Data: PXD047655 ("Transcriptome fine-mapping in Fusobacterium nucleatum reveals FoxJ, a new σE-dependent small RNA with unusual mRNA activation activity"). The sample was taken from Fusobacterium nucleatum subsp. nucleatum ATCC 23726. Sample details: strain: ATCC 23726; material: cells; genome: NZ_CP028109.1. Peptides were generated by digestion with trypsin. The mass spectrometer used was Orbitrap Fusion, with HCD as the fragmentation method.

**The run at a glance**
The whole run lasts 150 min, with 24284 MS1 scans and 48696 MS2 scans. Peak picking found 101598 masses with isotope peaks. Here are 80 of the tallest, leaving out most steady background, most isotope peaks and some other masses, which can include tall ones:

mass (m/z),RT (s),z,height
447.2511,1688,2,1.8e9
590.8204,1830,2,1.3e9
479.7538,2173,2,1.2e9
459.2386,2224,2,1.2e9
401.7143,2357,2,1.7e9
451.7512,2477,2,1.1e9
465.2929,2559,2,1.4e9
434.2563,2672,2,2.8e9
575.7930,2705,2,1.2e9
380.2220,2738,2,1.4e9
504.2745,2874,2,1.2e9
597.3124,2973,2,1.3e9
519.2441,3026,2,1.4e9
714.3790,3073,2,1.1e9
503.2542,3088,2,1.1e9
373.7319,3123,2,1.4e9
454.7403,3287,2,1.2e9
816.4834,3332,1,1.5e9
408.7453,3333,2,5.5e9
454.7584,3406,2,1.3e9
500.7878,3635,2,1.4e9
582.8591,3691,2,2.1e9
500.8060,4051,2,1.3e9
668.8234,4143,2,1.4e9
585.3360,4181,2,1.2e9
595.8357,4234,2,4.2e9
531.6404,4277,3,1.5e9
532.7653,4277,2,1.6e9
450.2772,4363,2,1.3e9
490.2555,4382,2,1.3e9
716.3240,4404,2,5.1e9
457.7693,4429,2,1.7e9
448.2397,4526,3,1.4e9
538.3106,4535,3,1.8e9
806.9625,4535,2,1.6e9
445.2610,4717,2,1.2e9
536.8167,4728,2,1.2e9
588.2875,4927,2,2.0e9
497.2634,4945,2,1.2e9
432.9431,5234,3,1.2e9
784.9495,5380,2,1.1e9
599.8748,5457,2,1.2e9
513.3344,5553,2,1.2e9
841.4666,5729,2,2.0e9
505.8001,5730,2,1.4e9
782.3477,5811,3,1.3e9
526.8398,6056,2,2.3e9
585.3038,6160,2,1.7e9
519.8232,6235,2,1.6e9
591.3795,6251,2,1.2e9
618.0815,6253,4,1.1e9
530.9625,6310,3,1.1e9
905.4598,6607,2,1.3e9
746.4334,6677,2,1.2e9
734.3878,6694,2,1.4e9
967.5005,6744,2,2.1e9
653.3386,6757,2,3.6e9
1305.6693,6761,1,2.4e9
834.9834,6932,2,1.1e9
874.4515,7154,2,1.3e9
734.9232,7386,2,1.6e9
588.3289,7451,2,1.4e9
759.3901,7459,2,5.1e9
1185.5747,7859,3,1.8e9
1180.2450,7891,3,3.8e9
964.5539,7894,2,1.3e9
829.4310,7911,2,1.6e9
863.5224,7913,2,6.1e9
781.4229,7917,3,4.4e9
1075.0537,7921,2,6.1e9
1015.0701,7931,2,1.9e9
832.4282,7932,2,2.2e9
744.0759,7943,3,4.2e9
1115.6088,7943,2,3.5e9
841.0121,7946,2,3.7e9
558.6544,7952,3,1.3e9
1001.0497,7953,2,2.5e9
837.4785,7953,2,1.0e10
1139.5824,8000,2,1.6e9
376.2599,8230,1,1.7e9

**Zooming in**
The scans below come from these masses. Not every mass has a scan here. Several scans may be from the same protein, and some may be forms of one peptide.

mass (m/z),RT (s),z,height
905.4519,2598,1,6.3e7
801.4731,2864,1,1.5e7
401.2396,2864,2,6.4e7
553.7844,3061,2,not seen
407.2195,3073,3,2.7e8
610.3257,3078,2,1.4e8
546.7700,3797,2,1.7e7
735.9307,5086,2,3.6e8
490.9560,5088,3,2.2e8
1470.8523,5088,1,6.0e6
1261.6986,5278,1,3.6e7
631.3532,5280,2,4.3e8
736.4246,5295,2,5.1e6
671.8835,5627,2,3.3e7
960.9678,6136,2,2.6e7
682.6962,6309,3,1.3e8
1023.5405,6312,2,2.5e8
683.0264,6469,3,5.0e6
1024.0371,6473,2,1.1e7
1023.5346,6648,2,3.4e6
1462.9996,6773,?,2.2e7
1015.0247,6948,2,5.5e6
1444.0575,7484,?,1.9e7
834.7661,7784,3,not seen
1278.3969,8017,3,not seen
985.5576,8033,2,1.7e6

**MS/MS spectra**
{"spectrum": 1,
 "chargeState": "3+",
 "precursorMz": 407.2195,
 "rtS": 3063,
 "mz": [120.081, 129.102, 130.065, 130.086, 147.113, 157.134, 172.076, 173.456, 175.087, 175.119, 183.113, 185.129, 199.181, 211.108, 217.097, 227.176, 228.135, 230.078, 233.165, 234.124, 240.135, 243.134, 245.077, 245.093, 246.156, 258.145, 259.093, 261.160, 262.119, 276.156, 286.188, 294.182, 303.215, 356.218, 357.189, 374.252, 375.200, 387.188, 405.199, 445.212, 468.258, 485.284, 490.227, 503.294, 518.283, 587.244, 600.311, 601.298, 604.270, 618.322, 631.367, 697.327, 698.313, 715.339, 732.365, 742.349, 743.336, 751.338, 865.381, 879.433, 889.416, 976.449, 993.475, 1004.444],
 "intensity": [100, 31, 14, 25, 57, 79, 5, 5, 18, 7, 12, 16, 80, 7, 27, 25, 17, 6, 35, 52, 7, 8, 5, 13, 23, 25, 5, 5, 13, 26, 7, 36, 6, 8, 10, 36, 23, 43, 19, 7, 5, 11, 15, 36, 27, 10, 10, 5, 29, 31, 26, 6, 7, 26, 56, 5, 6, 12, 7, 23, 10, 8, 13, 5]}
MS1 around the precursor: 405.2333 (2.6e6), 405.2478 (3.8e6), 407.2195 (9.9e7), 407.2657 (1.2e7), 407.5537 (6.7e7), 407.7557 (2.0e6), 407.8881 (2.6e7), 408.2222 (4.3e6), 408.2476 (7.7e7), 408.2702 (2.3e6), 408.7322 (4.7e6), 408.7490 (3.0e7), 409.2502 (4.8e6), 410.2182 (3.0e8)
Peptide call: IINFNDEARK (secure, 99%)
Protein: Chaperonin GroEL (groEL, Q8R5X7)
Annotated peaks:
- 147.113: y1+
- 303.215: y2+
- 374.252: y3+
- 503.294: y4+
- 618.322: y5+
- 732.365: y6+
- 879.433: y7+
- 993.475: y8+
- 227.176: b2+
- 129.102: y1-H2O+
- 130.086: y1-NH3+
- 286.188: y2-NH3+
- 485.284: y4-H2O+
- 600.311: y5-H2O+
- 601.298: y5-NH3+
- 715.339: y6-NH3+
- 976.449: y8-NH3+
- 199.181: a2+
- 228.135: int. IN
- 230.078: int. ND
- 234.124: int. NF-CO
- 245.077: int. DE
- 262.119: int. NF
- 357.189: int. EAR
- 120.081: immonium F

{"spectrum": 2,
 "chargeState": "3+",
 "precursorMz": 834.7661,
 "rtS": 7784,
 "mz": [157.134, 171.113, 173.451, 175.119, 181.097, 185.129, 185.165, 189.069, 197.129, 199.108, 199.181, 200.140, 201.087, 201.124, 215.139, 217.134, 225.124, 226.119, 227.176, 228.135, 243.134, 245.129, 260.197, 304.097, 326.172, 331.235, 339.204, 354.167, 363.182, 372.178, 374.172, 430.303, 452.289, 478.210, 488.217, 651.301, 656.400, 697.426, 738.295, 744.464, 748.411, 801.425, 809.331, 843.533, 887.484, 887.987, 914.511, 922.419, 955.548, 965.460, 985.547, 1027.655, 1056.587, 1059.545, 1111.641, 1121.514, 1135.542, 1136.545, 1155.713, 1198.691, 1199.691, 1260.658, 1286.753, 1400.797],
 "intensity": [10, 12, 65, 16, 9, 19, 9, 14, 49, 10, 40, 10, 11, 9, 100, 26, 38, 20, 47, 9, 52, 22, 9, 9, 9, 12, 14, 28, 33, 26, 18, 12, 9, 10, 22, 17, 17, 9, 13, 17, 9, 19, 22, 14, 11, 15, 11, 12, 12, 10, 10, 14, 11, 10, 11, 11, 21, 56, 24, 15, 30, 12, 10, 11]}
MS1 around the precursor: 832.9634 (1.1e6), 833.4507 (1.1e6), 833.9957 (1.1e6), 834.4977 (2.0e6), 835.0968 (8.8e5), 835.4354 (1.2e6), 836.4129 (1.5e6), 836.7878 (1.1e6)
Peptide call: EIELEDPFENMGAALVK[Carbamidomethyl]EVAIK (favoured, 65%); EIELEDPFENMGAALVKE[Carbamidomethyl]VAIK (outside chance, 10%)
The doubt is over which residue is modified.
Protein: Chaperonin GroEL (groEL, Q8R5X7), if the peptide is right
Annotated peaks (top candidate):
- 260.197: y2+
- 331.235: y3+
- 430.303: y4+
- 744.464: y6+
- 843.533: y7+
- 1027.655: y9+
- 1155.713: y11+
- 1286.753: y12+
- 1400.797: y13+
- 887.484: y16++
- 243.134: b2+
- 372.178: b3+
- 225.124: b2-H2O+
- 354.167: b3-H2O+
- 215.139: a2+
- 374.172: int. PFE
- 488.217: int. PFEN
- 887.987: y16++ iso1

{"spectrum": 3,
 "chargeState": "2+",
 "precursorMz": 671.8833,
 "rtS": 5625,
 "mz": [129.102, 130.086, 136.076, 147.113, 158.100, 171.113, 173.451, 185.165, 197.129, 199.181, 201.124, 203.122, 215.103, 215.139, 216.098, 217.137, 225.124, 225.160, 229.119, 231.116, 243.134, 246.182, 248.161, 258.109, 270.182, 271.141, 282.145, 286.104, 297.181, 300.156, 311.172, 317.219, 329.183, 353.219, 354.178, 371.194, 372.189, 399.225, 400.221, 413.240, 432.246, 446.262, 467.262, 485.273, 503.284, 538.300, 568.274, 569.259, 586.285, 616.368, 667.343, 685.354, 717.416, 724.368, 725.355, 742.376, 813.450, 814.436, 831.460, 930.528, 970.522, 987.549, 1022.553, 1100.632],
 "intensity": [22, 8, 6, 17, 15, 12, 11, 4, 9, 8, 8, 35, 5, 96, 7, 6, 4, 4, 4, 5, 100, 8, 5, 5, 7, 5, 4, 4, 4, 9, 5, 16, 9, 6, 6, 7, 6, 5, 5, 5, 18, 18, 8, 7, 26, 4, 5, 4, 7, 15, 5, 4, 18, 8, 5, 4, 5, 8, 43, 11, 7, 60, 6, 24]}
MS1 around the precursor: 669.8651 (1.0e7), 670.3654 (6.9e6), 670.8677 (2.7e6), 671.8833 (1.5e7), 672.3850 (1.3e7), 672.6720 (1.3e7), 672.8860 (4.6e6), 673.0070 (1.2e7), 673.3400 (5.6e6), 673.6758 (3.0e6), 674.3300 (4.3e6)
Peptide call: LEIGVNTLADAVK (secure, 99%)
Protein: Chaperonin GroEL (groEL, Q8R5X7)
Annotated peaks:
- 147.113: y1+
- 246.182: y2+
- 317.219: y3+
- 432.246: y4+
- 503.284: y5+
- 616.368: y6+
- 717.416: y7+
- 831.460: y8+
- 930.528: y9+
- 987.549: y10+
- 1100.632: y11+
- 243.134: b2+
- 413.240: b4+
- 129.102: y1-H2O+
- 130.086: y1-NH3+
- 485.273: y5-H2O+
- 813.450: y8-H2O+
- 814.436: y8-NH3+
- 970.522: y10-NH3+
- 225.124: b2-H2O+
- 215.139: a2+
- 171.113: int. IG
- 216.098: int. NT
- 258.109: int. ADA
- 270.182: int. IGV
- 271.141: int. GVN
- 282.145: int. EIG-H2O
- 300.156: int. EIG
- 311.172: int. NTL-H2O
- 329.183: int. NTL
- 371.194: int. LADA
- 372.189: int. GVNT
- 399.225: int. EIGV
- 400.221: int. NTLA

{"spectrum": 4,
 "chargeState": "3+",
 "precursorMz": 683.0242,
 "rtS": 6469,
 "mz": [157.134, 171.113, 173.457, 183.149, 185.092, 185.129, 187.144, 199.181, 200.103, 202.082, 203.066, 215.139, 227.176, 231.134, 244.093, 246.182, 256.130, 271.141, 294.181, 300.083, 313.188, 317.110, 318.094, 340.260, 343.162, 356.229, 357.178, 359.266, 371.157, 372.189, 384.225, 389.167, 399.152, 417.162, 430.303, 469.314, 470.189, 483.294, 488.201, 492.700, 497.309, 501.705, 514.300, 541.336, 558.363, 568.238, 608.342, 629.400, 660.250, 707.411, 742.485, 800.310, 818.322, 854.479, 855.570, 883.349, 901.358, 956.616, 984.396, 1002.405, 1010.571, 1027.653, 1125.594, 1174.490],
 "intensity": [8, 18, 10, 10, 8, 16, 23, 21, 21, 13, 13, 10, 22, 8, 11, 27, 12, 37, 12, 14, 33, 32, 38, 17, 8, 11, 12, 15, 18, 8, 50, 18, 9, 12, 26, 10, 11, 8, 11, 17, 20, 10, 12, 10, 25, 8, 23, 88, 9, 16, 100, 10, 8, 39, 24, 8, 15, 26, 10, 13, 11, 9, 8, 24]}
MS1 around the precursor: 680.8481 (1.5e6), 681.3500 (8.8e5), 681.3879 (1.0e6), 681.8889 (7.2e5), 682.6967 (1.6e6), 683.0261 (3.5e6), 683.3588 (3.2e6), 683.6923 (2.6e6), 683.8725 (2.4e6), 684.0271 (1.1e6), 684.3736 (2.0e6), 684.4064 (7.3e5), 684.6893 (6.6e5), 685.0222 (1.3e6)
Peptide call: SN[Deamidated]DVAGDGTTTATILAQAIVK (probable, 95%)
Protein: Chaperonin GroEL (groEL, Q8R5X7)
Annotated peaks:
- 246.182: y2+
- 359.266: y3+
- 430.303: y4+
- 558.363: y5+
- 629.400: y6+
- 742.485: y7+
- 855.570: y8+
- 956.616: y9+
- 1027.653: y10+
- 203.066: b2+
- 318.094: b3+
- 417.162: b4+
- 488.201: b5+
- 660.250: b7+
- 818.322: b9+
- 541.336: y5-NH3+
- 300.083: b3-H2O+
- 399.152: b4-H2O+
- 470.189: b5-H2O+
- 800.310: b9-H2O+
- 901.358: b10-H2O+
- 1002.405: b11-H2O+
- 1174.490: b13-H2O+
- 389.167: a4+
- 157.134: int. LA-CO
- 171.113: int. VA
- 185.129: int. LA
- 187.144: int. TI-CO
- 199.181: int. IL-CO
- 200.103: int. AQ
- 215.139: int. TI
- 227.176: int. IL
- 244.093: int. AGD
- 271.141: int. AQA
- 313.188: int. LAQ
- 343.162: int. DVAG
- 384.225: int. LAQA

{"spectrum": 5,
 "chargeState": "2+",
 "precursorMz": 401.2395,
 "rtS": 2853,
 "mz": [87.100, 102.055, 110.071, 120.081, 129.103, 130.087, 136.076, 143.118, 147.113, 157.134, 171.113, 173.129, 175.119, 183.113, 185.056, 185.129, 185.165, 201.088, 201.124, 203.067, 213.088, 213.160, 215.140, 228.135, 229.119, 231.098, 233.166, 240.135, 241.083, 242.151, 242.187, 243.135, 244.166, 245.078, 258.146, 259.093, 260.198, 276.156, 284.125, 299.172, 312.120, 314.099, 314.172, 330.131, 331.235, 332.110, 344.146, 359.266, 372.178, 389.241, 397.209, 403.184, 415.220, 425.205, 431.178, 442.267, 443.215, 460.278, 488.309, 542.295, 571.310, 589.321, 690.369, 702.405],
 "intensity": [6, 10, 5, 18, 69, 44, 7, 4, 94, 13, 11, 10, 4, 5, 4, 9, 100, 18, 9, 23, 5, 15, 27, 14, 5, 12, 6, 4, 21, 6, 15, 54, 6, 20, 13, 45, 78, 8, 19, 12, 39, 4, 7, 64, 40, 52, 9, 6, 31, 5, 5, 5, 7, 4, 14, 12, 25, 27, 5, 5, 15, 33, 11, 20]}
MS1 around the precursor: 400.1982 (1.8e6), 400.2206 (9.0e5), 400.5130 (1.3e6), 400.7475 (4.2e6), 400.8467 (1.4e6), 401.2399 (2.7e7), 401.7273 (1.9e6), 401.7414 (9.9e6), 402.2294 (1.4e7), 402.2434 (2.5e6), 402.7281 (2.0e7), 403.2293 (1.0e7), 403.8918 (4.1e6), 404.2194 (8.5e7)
Peptide call: VLEEALK (probable, 90%)
Protein: Aminotransferase (aspC, D5RCE4)
Annotated peaks:
- 147.113: y1+
- 260.198: y2+
- 331.235: y3+
- 460.278: y4+
- 589.321: y5+
- 702.405: y6+
- 213.160: b2+
- 129.103: y1-H2O+
- 130.087: y1-NH3+
- 242.187: y2-H2O+
- 442.267: y4-H2O+
- 571.310: y5-H2O+
- 185.165: a2+
- 312.120: int. EEA-H2O
- 314.172: int. EAL
- 330.131: int. EEA
- 372.178: int. LEE
- 443.215: int. LEEA
- 102.055: immonium E

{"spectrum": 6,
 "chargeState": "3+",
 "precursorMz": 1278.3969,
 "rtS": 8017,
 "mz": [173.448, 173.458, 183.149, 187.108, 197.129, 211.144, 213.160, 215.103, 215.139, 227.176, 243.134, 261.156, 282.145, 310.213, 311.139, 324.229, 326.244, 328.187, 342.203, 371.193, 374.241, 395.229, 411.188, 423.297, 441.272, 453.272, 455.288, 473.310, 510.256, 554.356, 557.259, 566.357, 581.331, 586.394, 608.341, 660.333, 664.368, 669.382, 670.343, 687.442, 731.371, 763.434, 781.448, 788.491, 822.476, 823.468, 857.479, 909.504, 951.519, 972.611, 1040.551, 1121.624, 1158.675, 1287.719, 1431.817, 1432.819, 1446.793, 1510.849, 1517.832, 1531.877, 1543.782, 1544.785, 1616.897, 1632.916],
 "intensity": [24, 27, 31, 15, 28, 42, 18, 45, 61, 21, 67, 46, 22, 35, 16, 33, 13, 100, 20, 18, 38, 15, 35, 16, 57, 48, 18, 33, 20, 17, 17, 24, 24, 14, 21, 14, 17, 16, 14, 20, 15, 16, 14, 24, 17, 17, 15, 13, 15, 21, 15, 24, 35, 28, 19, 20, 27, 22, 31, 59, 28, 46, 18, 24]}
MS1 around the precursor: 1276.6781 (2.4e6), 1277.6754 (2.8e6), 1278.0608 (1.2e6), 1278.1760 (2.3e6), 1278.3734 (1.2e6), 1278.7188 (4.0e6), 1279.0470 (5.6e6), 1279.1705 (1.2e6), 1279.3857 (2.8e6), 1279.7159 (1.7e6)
Peptide call: ELLPLLEKTVQMSKPVLIVADDIEGEALTTLVINK (probable, 90%)
Protein: a variant or close relative of Chaperonin GroEL (groEL, Q8R5X7)
Annotated peaks:
- 261.156: y2+
- 374.241: y3+
- 473.310: y4+
- 586.394: y5+
- 687.442: y6+
- 788.491: y7+
- 972.611: y9+
- 1158.675: y11+
- 1287.719: y12+
- 243.134: b2+
- 453.272: b4+
- 566.357: b5+
- 215.139: a2+
- 310.213: int. PVL
- 324.229: int. LLP
- 326.244: int. VLI
- 371.193: int. GEAL
- 423.297: int. PVLI

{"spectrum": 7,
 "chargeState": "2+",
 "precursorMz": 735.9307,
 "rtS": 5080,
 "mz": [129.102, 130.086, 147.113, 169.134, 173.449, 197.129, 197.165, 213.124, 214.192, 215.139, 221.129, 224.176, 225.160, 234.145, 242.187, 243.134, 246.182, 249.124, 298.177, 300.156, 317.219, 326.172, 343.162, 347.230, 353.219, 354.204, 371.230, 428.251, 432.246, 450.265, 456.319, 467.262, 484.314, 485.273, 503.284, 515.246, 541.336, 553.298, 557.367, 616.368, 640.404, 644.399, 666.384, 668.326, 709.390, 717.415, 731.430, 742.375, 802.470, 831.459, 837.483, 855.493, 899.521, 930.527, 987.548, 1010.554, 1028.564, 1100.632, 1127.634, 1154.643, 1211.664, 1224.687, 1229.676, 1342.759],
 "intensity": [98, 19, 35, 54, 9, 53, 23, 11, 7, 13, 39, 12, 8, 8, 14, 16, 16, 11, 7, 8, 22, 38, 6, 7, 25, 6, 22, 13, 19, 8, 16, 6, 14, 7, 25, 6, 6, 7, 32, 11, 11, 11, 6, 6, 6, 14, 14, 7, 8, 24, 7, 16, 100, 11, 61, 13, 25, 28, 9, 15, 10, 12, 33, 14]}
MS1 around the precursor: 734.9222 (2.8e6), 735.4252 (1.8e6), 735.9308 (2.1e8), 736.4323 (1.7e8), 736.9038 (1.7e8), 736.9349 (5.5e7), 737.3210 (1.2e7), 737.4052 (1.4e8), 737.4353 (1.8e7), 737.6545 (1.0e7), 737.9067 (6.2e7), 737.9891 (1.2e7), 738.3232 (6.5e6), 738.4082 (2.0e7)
Against scan 3, the neutral mass is about 128.09 Da heavier. Recurring here: that scan's y4+, y5+, y6+, y7+, y8+, y9+, y10+ and y11+. Moved by the same mass: scan 3's b2+ to 371.230 (b3+ here), b4+ to 541.336 (b5+ here).
Peptide call: KLEIGVNTLADAVK (secure, 99%)
Protein: Chaperonin GroEL (groEL, Q8R5X7)
Annotated peaks:
- 147.113: y1+
- 246.182: y2+
- 317.219: y3+
- 432.246: y4+
- 503.284: y5+
- 616.368: y6+
- 717.415: y7+
- 831.459: y8+
- 930.527: y9+
- 987.548: y10+
- 1100.632: y11+
- 1229.676: y12+
- 1342.759: y13+
- 242.187: b2+
- 371.230: b3+
- 484.314: b4+
- 541.336: b5+
- 640.404: b6+
- 855.493: b8+
- 428.251: b8++
- 1154.643: b11+
- 129.102: y1-H2O+
- 130.086: y1-NH3+
- 485.273: y5-H2O+
- 1211.664: y12-H2O+
- 224.176: b2-H2O+
- 225.160: b2-NH3+
- 353.219: b3-H2O+
- 354.204: b3-NH3+
- 837.483: b8-H2O+
- 214.192: a2+
- 456.319: a4+
- 197.129: int. TL-H2O
- 215.139: int. TL
- 243.134: int. LE
- 300.156: int. EIG
Probable co-eluting peptide: TFPVEPASSPLLSK, charge 2, m/z 736.90; its peaks: y2+ 234.145, b2+ 249.124, y3+ 347.230, y5+ 557.367, y6+ 644.399, y7+ 731.430, b7+ 742.375, y8+ 802.470, y9+ 899.521, y10+ 1028.564, y11+ 1127.634, y12+ 1224.687

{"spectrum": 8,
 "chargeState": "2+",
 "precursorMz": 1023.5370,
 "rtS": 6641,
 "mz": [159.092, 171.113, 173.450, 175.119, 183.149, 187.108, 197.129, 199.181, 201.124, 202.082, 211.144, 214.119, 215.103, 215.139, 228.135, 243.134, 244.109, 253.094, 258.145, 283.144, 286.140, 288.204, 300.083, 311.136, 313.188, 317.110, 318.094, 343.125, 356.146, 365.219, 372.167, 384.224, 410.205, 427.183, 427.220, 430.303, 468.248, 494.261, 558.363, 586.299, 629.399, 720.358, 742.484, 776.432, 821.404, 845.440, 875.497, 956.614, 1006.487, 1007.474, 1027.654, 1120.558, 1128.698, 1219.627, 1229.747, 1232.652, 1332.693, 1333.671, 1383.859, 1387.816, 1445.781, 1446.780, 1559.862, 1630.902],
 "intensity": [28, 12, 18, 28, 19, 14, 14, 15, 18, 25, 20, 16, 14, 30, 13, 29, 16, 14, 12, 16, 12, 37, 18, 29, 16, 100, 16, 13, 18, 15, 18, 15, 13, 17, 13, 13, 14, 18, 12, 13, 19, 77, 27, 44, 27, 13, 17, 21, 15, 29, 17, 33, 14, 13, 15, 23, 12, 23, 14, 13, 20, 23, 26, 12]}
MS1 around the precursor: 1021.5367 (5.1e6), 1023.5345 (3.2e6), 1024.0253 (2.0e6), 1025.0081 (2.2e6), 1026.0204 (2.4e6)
Relative to scan 4, this peptide measures about 0.99 Da lighter. Shared peaks include scan 4's y4+, y5+, y6+, y7+, y9+ and y10+. Shifted by that mass: that scan's b3+ to 317.110.
Peptide call: SNDVAGDGTTTATILAQAIVK (secure, 99%)
Protein: Chaperonin GroEL (groEL, Q8R5X7)
Annotated peaks:
- 430.303: y4+
- 558.363: y5+
- 629.399: y6+
- 742.484: y7+
- 956.614: y9+
- 1027.654: y10+
- 1128.698: y11+
- 1229.747: y12+
- 1387.816: y14+
- 1559.862: y16+
- 1630.902: y17+
- 202.082: b2+
- 317.110: b3+
- 300.083: b3-NH3+
- 228.135: int. VAG
- 286.140: int. DVA
- 313.188: int. LAQ
- 384.224: int. LAQA

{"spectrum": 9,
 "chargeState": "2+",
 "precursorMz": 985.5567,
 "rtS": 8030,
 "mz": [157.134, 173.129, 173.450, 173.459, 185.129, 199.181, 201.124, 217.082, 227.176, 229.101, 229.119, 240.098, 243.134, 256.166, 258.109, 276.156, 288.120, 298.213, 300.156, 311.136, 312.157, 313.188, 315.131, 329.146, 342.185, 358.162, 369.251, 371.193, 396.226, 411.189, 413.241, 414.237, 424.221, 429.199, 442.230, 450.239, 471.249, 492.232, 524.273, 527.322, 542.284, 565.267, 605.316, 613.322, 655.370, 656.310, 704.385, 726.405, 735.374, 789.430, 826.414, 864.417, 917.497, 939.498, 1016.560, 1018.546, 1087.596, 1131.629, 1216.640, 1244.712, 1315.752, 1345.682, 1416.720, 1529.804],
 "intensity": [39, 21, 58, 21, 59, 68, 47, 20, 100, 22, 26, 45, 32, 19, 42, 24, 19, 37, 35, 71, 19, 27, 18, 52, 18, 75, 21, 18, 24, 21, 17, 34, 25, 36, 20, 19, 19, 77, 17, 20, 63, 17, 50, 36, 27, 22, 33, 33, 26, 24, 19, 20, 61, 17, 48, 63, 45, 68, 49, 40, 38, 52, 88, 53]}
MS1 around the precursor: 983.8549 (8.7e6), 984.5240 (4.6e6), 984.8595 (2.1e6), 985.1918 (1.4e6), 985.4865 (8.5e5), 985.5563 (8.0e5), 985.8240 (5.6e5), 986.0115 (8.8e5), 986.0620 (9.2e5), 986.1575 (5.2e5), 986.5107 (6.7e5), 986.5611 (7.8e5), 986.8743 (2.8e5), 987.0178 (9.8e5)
Peptide call: AILEDIAILTGGVVISEEK (secure, 99%)
Protein: a variant or close relative of Chaperonin GroEL (groEL, Q8R5X7)
Annotated peaks:
- 276.156: y2+
- 492.232: y4+
- 605.316: y5+
- 704.385: y6+
- 917.497: y9+
- 1018.546: y10+
- 1131.629: y11+
- 1244.712: y12+
- 1315.752: y13+
- 185.129: b2+
- 298.213: b3+
- 542.284: b5+
- 655.370: b6+
- 726.405: b7+
- 524.273: b5-H2O+
- 157.134: a2+
- 256.166: int. GVV
- 300.156: int. DIA
- 313.188: int. GGVV
- 358.162: int. LED
- 369.251: int. GVVI
- 413.241: int. DIAI
- 429.199: int. EDIA
- 471.249: int. ILED
Probable co-eluting peptide: EQAIIAEEAGAVAVMALER, charge 2, m/z 986.02; its peaks: b2+ 258.109, b3+ 329.146, b4+ 442.230, y7+ 789.430, y10+ 1016.560, y11+ 1087.596, y12+ 1216.640, y13+ 1345.682, y14+ 1416.720, y15+ 1529.804

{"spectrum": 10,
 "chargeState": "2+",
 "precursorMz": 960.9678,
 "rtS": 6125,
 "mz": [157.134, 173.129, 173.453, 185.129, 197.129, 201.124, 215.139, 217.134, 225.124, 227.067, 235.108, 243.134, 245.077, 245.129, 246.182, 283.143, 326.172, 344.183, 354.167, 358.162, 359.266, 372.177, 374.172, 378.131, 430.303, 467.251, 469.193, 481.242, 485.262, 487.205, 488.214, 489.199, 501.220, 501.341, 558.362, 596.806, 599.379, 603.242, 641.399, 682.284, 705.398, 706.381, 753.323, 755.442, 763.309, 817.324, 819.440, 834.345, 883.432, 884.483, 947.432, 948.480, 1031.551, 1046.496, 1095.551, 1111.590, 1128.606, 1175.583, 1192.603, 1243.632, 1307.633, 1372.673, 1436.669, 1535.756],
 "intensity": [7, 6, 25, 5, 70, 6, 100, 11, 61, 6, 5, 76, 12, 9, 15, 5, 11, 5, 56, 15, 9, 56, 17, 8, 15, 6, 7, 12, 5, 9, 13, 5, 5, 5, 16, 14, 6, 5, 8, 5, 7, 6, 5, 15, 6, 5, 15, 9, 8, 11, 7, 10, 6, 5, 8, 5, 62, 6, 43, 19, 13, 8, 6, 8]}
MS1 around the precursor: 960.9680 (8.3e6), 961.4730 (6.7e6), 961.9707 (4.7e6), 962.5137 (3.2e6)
Peptide call: EIELEDPFENM[Oxidation]GAALVK (secure, 99%)
Protein: Chaperonin GroEL (groEL, Q8R5X7)
Annotated peaks:
- 246.182: y2+
- 359.266: y3+
- 430.303: y4+
- 501.341: y5+
- 558.362: y6+
- 705.398: y7+
- 819.440: y8+
- 948.480: y9+
- 1095.551: y10+
- 1192.603: y11+
- 596.806: y11++
- 1307.633: y12+
- 1436.669: y13+
- 243.134: b2+
- 372.177: b3+
- 485.262: b4+
- 641.399: y7-CH4SO+
- 755.442: y8-CH4SO+
- 884.483: y9-CH4SO+
- 1031.551: y10-CH4SO+
- 1128.606: y11-CH4SO+
- 1175.583: y11-NH3+
- 1243.632: y12-CH4SO+
- 1372.673: y13-CH4SO+
- 225.124: b2-H2O+
- 354.167: b3-H2O+
- 467.251: b4-H2O+
- 215.139: a2+
- 344.183: a3+
- 157.134: int. AL-CO
- 185.129: int. AL
- 217.134: int. PF-CO
- 227.067: int. ED-H2O
- 245.077: int. ED
- 245.129: int. PF
- 358.162: int. LED
- 374.172: int. PFE
- 487.205: int. ELED
- 488.214: int. PFEN
- 489.199: int. EDPF

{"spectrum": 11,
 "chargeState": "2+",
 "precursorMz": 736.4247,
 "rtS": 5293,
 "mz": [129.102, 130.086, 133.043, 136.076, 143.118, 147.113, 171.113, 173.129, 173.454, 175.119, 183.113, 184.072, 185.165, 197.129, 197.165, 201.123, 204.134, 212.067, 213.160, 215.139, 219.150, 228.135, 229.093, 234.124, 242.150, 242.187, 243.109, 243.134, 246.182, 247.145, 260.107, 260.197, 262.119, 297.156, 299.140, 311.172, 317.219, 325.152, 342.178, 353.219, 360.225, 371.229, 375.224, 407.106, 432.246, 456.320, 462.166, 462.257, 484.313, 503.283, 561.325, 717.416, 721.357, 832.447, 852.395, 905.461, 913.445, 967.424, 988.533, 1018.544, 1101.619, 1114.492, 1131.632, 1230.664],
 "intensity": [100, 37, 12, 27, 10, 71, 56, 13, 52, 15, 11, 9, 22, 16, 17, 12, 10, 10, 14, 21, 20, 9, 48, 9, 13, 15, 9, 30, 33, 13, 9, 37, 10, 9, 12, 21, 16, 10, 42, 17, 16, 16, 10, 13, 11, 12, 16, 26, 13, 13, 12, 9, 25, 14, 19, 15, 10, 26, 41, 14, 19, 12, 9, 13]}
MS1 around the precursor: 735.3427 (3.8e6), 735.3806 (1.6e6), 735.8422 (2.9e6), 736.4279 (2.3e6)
Relative to scan 7, this peptide measures about 0.99 Da heavier. The peaks in common include scan 7's b3+, b4+, y1+, y2+, y3+, y4+, y5+ and y7+. Moved by the same mass: scan 7's y8+ to 832.447, y10+ to 988.533, y11+ to 1101.619, y12+ to 1230.664.
Peptide call: KLEIGVN[Deamidated]TLADAVK (secure, 99%)
Protein: Chaperonin GroEL (groEL, Q8R5X7)
Annotated peaks:
- 147.113: y1+
- 246.182: y2+
- 317.219: y3+
- 432.246: y4+
- 503.283: y5+
- 717.416: y7+
- 832.447: y8+
- 988.533: y10+
- 1101.619: y11+
- 1230.664: y12+
- 242.187: b2+
- 371.229: b3+
- 484.313: b4+
- 129.102: y1-H2O+
- 130.086: y1-NH3+
- 353.219: b3-H2O+
- 456.320: a4+

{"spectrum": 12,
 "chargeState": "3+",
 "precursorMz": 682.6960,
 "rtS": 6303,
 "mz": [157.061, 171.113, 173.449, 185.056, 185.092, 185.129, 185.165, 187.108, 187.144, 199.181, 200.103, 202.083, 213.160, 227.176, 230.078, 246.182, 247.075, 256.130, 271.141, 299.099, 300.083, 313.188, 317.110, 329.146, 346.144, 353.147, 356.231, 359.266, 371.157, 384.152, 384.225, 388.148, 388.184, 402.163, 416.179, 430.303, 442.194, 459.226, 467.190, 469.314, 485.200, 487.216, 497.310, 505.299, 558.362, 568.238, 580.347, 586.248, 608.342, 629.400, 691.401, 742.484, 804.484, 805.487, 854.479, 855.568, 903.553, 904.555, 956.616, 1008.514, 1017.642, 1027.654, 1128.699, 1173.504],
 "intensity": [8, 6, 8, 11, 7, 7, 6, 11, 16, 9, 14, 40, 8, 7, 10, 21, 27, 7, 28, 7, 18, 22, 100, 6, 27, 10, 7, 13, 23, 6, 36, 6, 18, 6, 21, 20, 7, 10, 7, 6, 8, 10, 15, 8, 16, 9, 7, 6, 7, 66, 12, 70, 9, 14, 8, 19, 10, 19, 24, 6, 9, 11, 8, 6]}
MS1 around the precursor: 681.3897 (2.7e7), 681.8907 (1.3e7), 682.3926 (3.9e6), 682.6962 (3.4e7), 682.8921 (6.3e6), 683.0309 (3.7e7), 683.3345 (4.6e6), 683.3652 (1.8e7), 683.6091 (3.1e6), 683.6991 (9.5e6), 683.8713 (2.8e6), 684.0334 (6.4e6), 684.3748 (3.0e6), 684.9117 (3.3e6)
Same neutral mass as scan 8, in a different charge state, but 6 min earlier. Shared peaks include scan 8's b3+, y4+, y5+, y6+, y7+, y9+, y10+ and y11+.
Peptide call: SNDVAGDGTTTATILAQAIVK (secure, 99%)
Protein: Chaperonin GroEL (groEL, Q8R5X7)
Annotated peaks:
- 246.182: y2+
- 359.266: y3+
- 430.303: y4+
- 558.362: y5+
- 629.400: y6+
- 742.484: y7+
- 855.568: y8+
- 956.616: y9+
- 1027.654: y10+
- 1128.699: y11+
- 202.083: b2+
- 317.110: b3+
- 416.179: b4+
- 487.216: b5+
- 185.056: b2-NH3+
- 299.099: b3-H2O+
- 300.083: b3-NH3+
- 1173.504: b13-H2O+
- 388.184: a4+
- 171.113: int. VA
- 185.129: int. LA
- 185.165: int. IV-CO
- 199.181: int. IL-CO
- 200.103: int. AQ
- 213.160: int. IV
- 227.176: int. IL
- 230.078: int. ND
- 271.141: int. AQA
- 313.188: int. LAQ
- 329.146: int. NDV
- 384.225: int. LAQA

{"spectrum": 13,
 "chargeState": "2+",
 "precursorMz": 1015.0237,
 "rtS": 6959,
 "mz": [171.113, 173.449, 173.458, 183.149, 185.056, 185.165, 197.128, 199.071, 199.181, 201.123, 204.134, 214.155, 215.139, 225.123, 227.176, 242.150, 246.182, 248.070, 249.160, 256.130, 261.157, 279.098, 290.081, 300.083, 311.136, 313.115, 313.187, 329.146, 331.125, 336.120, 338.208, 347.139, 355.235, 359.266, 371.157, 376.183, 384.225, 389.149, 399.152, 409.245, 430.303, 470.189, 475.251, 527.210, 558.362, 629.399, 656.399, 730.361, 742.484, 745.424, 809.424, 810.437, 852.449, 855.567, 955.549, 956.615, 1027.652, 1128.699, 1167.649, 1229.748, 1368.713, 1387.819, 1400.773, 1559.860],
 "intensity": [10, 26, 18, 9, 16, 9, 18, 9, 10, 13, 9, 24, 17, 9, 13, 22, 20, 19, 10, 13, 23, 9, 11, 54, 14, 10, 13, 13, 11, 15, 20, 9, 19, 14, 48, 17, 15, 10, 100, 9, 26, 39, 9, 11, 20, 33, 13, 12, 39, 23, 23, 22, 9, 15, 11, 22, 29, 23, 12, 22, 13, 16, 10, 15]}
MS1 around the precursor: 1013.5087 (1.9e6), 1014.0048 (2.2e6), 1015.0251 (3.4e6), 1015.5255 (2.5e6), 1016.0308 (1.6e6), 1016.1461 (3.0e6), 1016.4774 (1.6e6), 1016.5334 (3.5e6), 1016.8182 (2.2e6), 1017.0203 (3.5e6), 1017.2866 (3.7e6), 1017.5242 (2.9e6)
Relative to scan 8, this peptide measures about 17.03 Da lighter. Recurring here: that scan's y6+, y7+, y9+, y10+, y11+, y12+, y14+ and y16+. Moved by the same mass: scan 8's b2+ to 185.056, b3+ to 300.083.
Peptide call: SN[Ammonia-loss]DVAGDGTTTATILAQAIVK (favoured, 75%)
Protein: Chaperonin GroEL (groEL, Q8R5X7), if the peptide is right
Annotated peaks:
- 246.182: y2+
- 359.266: y3+
- 430.303: y4+
- 558.362: y5+
- 629.399: y6+
- 742.484: y7+
- 855.567: y8+
- 956.615: y9+
- 1027.652: y10+
- 1128.699: y11+
- 1229.748: y12+
- 1387.819: y14+
- 1559.860: y16+
- 185.056: b2+
- 300.083: b3+
- 399.152: b4+
- 470.189: b5+
- 527.210: b6+
- 371.157: a4+
- 171.113: int. VA
- 197.128: int. TI-H2O
- 199.181: int. IL-CO
- 215.139: int. TI
- 227.176: int. IL
- 313.187: int. LAQ
- 331.125: int. GDGT
- 384.225: int. LAQA

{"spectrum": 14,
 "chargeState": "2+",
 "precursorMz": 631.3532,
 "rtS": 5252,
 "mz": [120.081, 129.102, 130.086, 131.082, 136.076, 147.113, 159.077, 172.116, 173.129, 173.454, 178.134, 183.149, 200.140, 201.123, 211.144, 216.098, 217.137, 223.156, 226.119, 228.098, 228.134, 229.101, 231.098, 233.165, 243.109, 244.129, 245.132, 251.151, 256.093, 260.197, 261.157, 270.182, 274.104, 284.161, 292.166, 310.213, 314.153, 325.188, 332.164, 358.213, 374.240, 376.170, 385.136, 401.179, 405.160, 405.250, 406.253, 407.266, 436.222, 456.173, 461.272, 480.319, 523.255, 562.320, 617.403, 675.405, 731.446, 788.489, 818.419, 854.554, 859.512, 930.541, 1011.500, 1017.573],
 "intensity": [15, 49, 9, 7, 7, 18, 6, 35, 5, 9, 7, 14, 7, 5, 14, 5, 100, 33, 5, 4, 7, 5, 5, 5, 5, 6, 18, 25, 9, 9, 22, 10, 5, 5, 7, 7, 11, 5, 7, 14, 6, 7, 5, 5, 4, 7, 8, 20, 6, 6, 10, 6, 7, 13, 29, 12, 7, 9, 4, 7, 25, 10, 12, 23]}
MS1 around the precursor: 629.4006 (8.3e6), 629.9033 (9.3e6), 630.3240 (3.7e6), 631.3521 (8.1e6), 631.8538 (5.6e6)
Peptide call: MLSAGANPIFLK (secure, 99%)
Protein: Chaperonin GroEL (groEL, Q8R5X7)
Annotated peaks:
- 147.113: y1+
- 260.197: y2+
- 407.266: y3+
- 617.403: y5+
- 731.446: y6+
- 859.512: y8+
- 930.541: y9+
- 1017.573: y10+
- 245.132: b2+
- 332.164: b3+
- 129.102: y1-H2O+
- 130.086: y1-NH3+
- 314.153: b3-H2O+
- 217.137: a2+
- 216.098: int. SAG
- 243.109: int. GAN
- 325.188: int. NPI
- 358.213: int. PIF
- 120.081: immonium F

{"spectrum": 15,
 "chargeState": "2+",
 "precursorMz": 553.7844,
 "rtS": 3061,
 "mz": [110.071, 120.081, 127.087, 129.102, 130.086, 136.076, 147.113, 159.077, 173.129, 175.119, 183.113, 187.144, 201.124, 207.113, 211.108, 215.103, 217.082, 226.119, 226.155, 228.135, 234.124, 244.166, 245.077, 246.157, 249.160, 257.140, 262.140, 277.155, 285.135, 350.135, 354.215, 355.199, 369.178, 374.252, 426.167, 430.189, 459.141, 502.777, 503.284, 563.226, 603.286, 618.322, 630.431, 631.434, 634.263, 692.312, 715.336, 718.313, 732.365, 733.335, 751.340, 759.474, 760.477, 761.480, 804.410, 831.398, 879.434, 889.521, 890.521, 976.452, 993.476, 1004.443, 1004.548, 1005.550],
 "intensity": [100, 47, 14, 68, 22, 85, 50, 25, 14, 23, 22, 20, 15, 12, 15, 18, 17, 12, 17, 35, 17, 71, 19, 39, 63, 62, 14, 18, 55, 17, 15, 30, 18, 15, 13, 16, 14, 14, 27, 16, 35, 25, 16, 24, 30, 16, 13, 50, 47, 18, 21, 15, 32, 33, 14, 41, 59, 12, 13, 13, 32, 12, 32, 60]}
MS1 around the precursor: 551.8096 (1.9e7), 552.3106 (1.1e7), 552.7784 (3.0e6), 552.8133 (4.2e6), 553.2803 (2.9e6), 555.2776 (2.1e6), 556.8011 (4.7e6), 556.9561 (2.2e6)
Compared with scan 1, this peptide measures about 113.08 Da lighter. The peaks in common include that scan's y1+, y3+, y5+, y6+, y7+ and y8+.
Peptide call: INFNDEARK (secure, 99%)
Protein: Chaperonin GroEL (groEL, Q8R5X7)
Annotated peaks:
- 147.113: y1+
- 374.252: y3+
- 618.322: y5+
- 732.365: y6+
- 879.434: y7+
- 993.476: y8+
- 228.135: b2+
- 129.102: y1-H2O+
- 130.086: y1-NH3+
- 715.336: y6-NH3+
- 976.452: y8-NH3+
- 211.108: b2-NH3+
- 120.081: immonium F

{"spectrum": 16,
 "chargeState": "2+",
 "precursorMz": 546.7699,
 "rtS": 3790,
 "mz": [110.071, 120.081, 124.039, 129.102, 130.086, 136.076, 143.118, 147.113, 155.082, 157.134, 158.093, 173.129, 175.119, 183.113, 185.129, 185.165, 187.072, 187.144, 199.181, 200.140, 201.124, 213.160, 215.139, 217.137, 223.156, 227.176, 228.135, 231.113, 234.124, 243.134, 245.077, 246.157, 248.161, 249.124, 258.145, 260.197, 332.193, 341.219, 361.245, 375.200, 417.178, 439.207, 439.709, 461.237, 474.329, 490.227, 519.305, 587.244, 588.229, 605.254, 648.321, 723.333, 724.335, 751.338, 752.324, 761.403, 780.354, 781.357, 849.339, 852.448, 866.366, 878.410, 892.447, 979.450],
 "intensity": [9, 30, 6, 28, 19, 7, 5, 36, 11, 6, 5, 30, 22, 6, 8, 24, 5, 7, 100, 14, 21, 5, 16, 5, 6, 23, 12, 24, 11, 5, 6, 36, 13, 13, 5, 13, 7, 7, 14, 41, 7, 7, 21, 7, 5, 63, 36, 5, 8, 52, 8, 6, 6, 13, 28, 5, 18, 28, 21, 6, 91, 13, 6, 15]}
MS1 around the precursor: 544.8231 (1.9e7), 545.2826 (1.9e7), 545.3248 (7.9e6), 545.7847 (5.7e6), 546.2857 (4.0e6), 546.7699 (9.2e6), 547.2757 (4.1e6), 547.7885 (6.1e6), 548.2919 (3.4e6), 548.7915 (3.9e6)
Against scan 1, this peptide measures about 127.11 Da lighter. Recurring here: scan 1's b2+. Moved by the same mass: scan 1's y6+ to 605.254 (y5+ here), y7+ to 752.324 (y6+ here), y8+ to 866.366 (y7+ here).
Peptide call: IINFN[Deamidated]DEAR (secure, 99%)
Protein: Chaperonin GroEL (groEL, Q8R5X7)
Annotated peaks:
- 175.119: y1+
- 246.157: y2+
- 375.200: y3+
- 490.227: y4+
- 605.254: y5+
- 752.324: y6+
- 866.366: y7+
- 979.450: y8+
- 227.176: b2+
- 341.219: b3+
- 158.093: y1-NH3+
- 587.244: y5-H2O+
- 588.229: y5-NH3+
- 849.339: y7-NH3+
- 199.181: a2+
- 200.140: int. IN-CO
- 228.135: int. IN
- 245.077: int. DE
- 120.081: immonium F

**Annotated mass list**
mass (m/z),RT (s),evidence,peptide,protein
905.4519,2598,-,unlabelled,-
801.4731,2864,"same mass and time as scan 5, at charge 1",VLEEALK,aspC
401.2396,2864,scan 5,VLEEALK,aspC
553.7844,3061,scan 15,INFNDEARK,groEL
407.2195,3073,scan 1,IINFNDEARK,groEL
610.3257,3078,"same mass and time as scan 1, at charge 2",IINFNDEARK,groEL
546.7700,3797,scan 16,IINFN[Deamidated]DEAR,groEL
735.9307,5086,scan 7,KLEIGVNTLADAVK,groEL
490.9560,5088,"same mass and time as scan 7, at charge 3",KLEIGVNTLADAVK,groEL
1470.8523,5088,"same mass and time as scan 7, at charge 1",KLEIGVNTLADAVK,groEL
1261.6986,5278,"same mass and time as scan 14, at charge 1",MLSAGANPIFLK,groEL
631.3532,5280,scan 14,MLSAGANPIFLK,groEL
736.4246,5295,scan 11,KLEIGVN[Deamidated]TLADAVK,groEL
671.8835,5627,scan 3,LEIGVNTLADAVK,groEL
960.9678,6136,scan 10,EIELEDPFENM[Oxidation]GAALVK,groEL
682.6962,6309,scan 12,SNDVAGDGTTTATILAQAIVK,groEL
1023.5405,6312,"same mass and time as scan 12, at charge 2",SNDVAGDGTTTATILAQAIVK,groEL
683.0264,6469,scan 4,SN[Deamidated]DVAGDGTTTATILAQAIVK,groEL
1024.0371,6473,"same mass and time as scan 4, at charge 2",SN[Deamidated]DVAGDGTTTATILAQAIVK,groEL
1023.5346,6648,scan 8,SNDVAGDGTTTATILAQAIVK,groEL
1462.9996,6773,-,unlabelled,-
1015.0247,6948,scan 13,SN[Ammonia-loss]DVAGDGTTTATILAQAIVK (uncertain),"groEL, if the peptide is right"
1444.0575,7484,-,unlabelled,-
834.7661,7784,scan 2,EIELEDPFENMGAALVK[Carbamidomethyl]EVAIK (uncertain),"groEL, if the peptide is right"
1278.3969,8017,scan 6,ELLPLLEKTVQMSKPVLIVADDIEGEALTTLVINK,a variant or close relative of groEL
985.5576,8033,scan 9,AILEDIAILTGGVVISEEK,a variant or close relative of groEL

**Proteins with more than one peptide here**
- Scans 1, 3, 4, 6, 7, 8, 9, 10, 11, 12, 14, 15 and 16: 10 peptides of Chaperonin GroEL (groEL, Q8R5X7) or of its close relatives. Scans 2 and 13 may belong here too.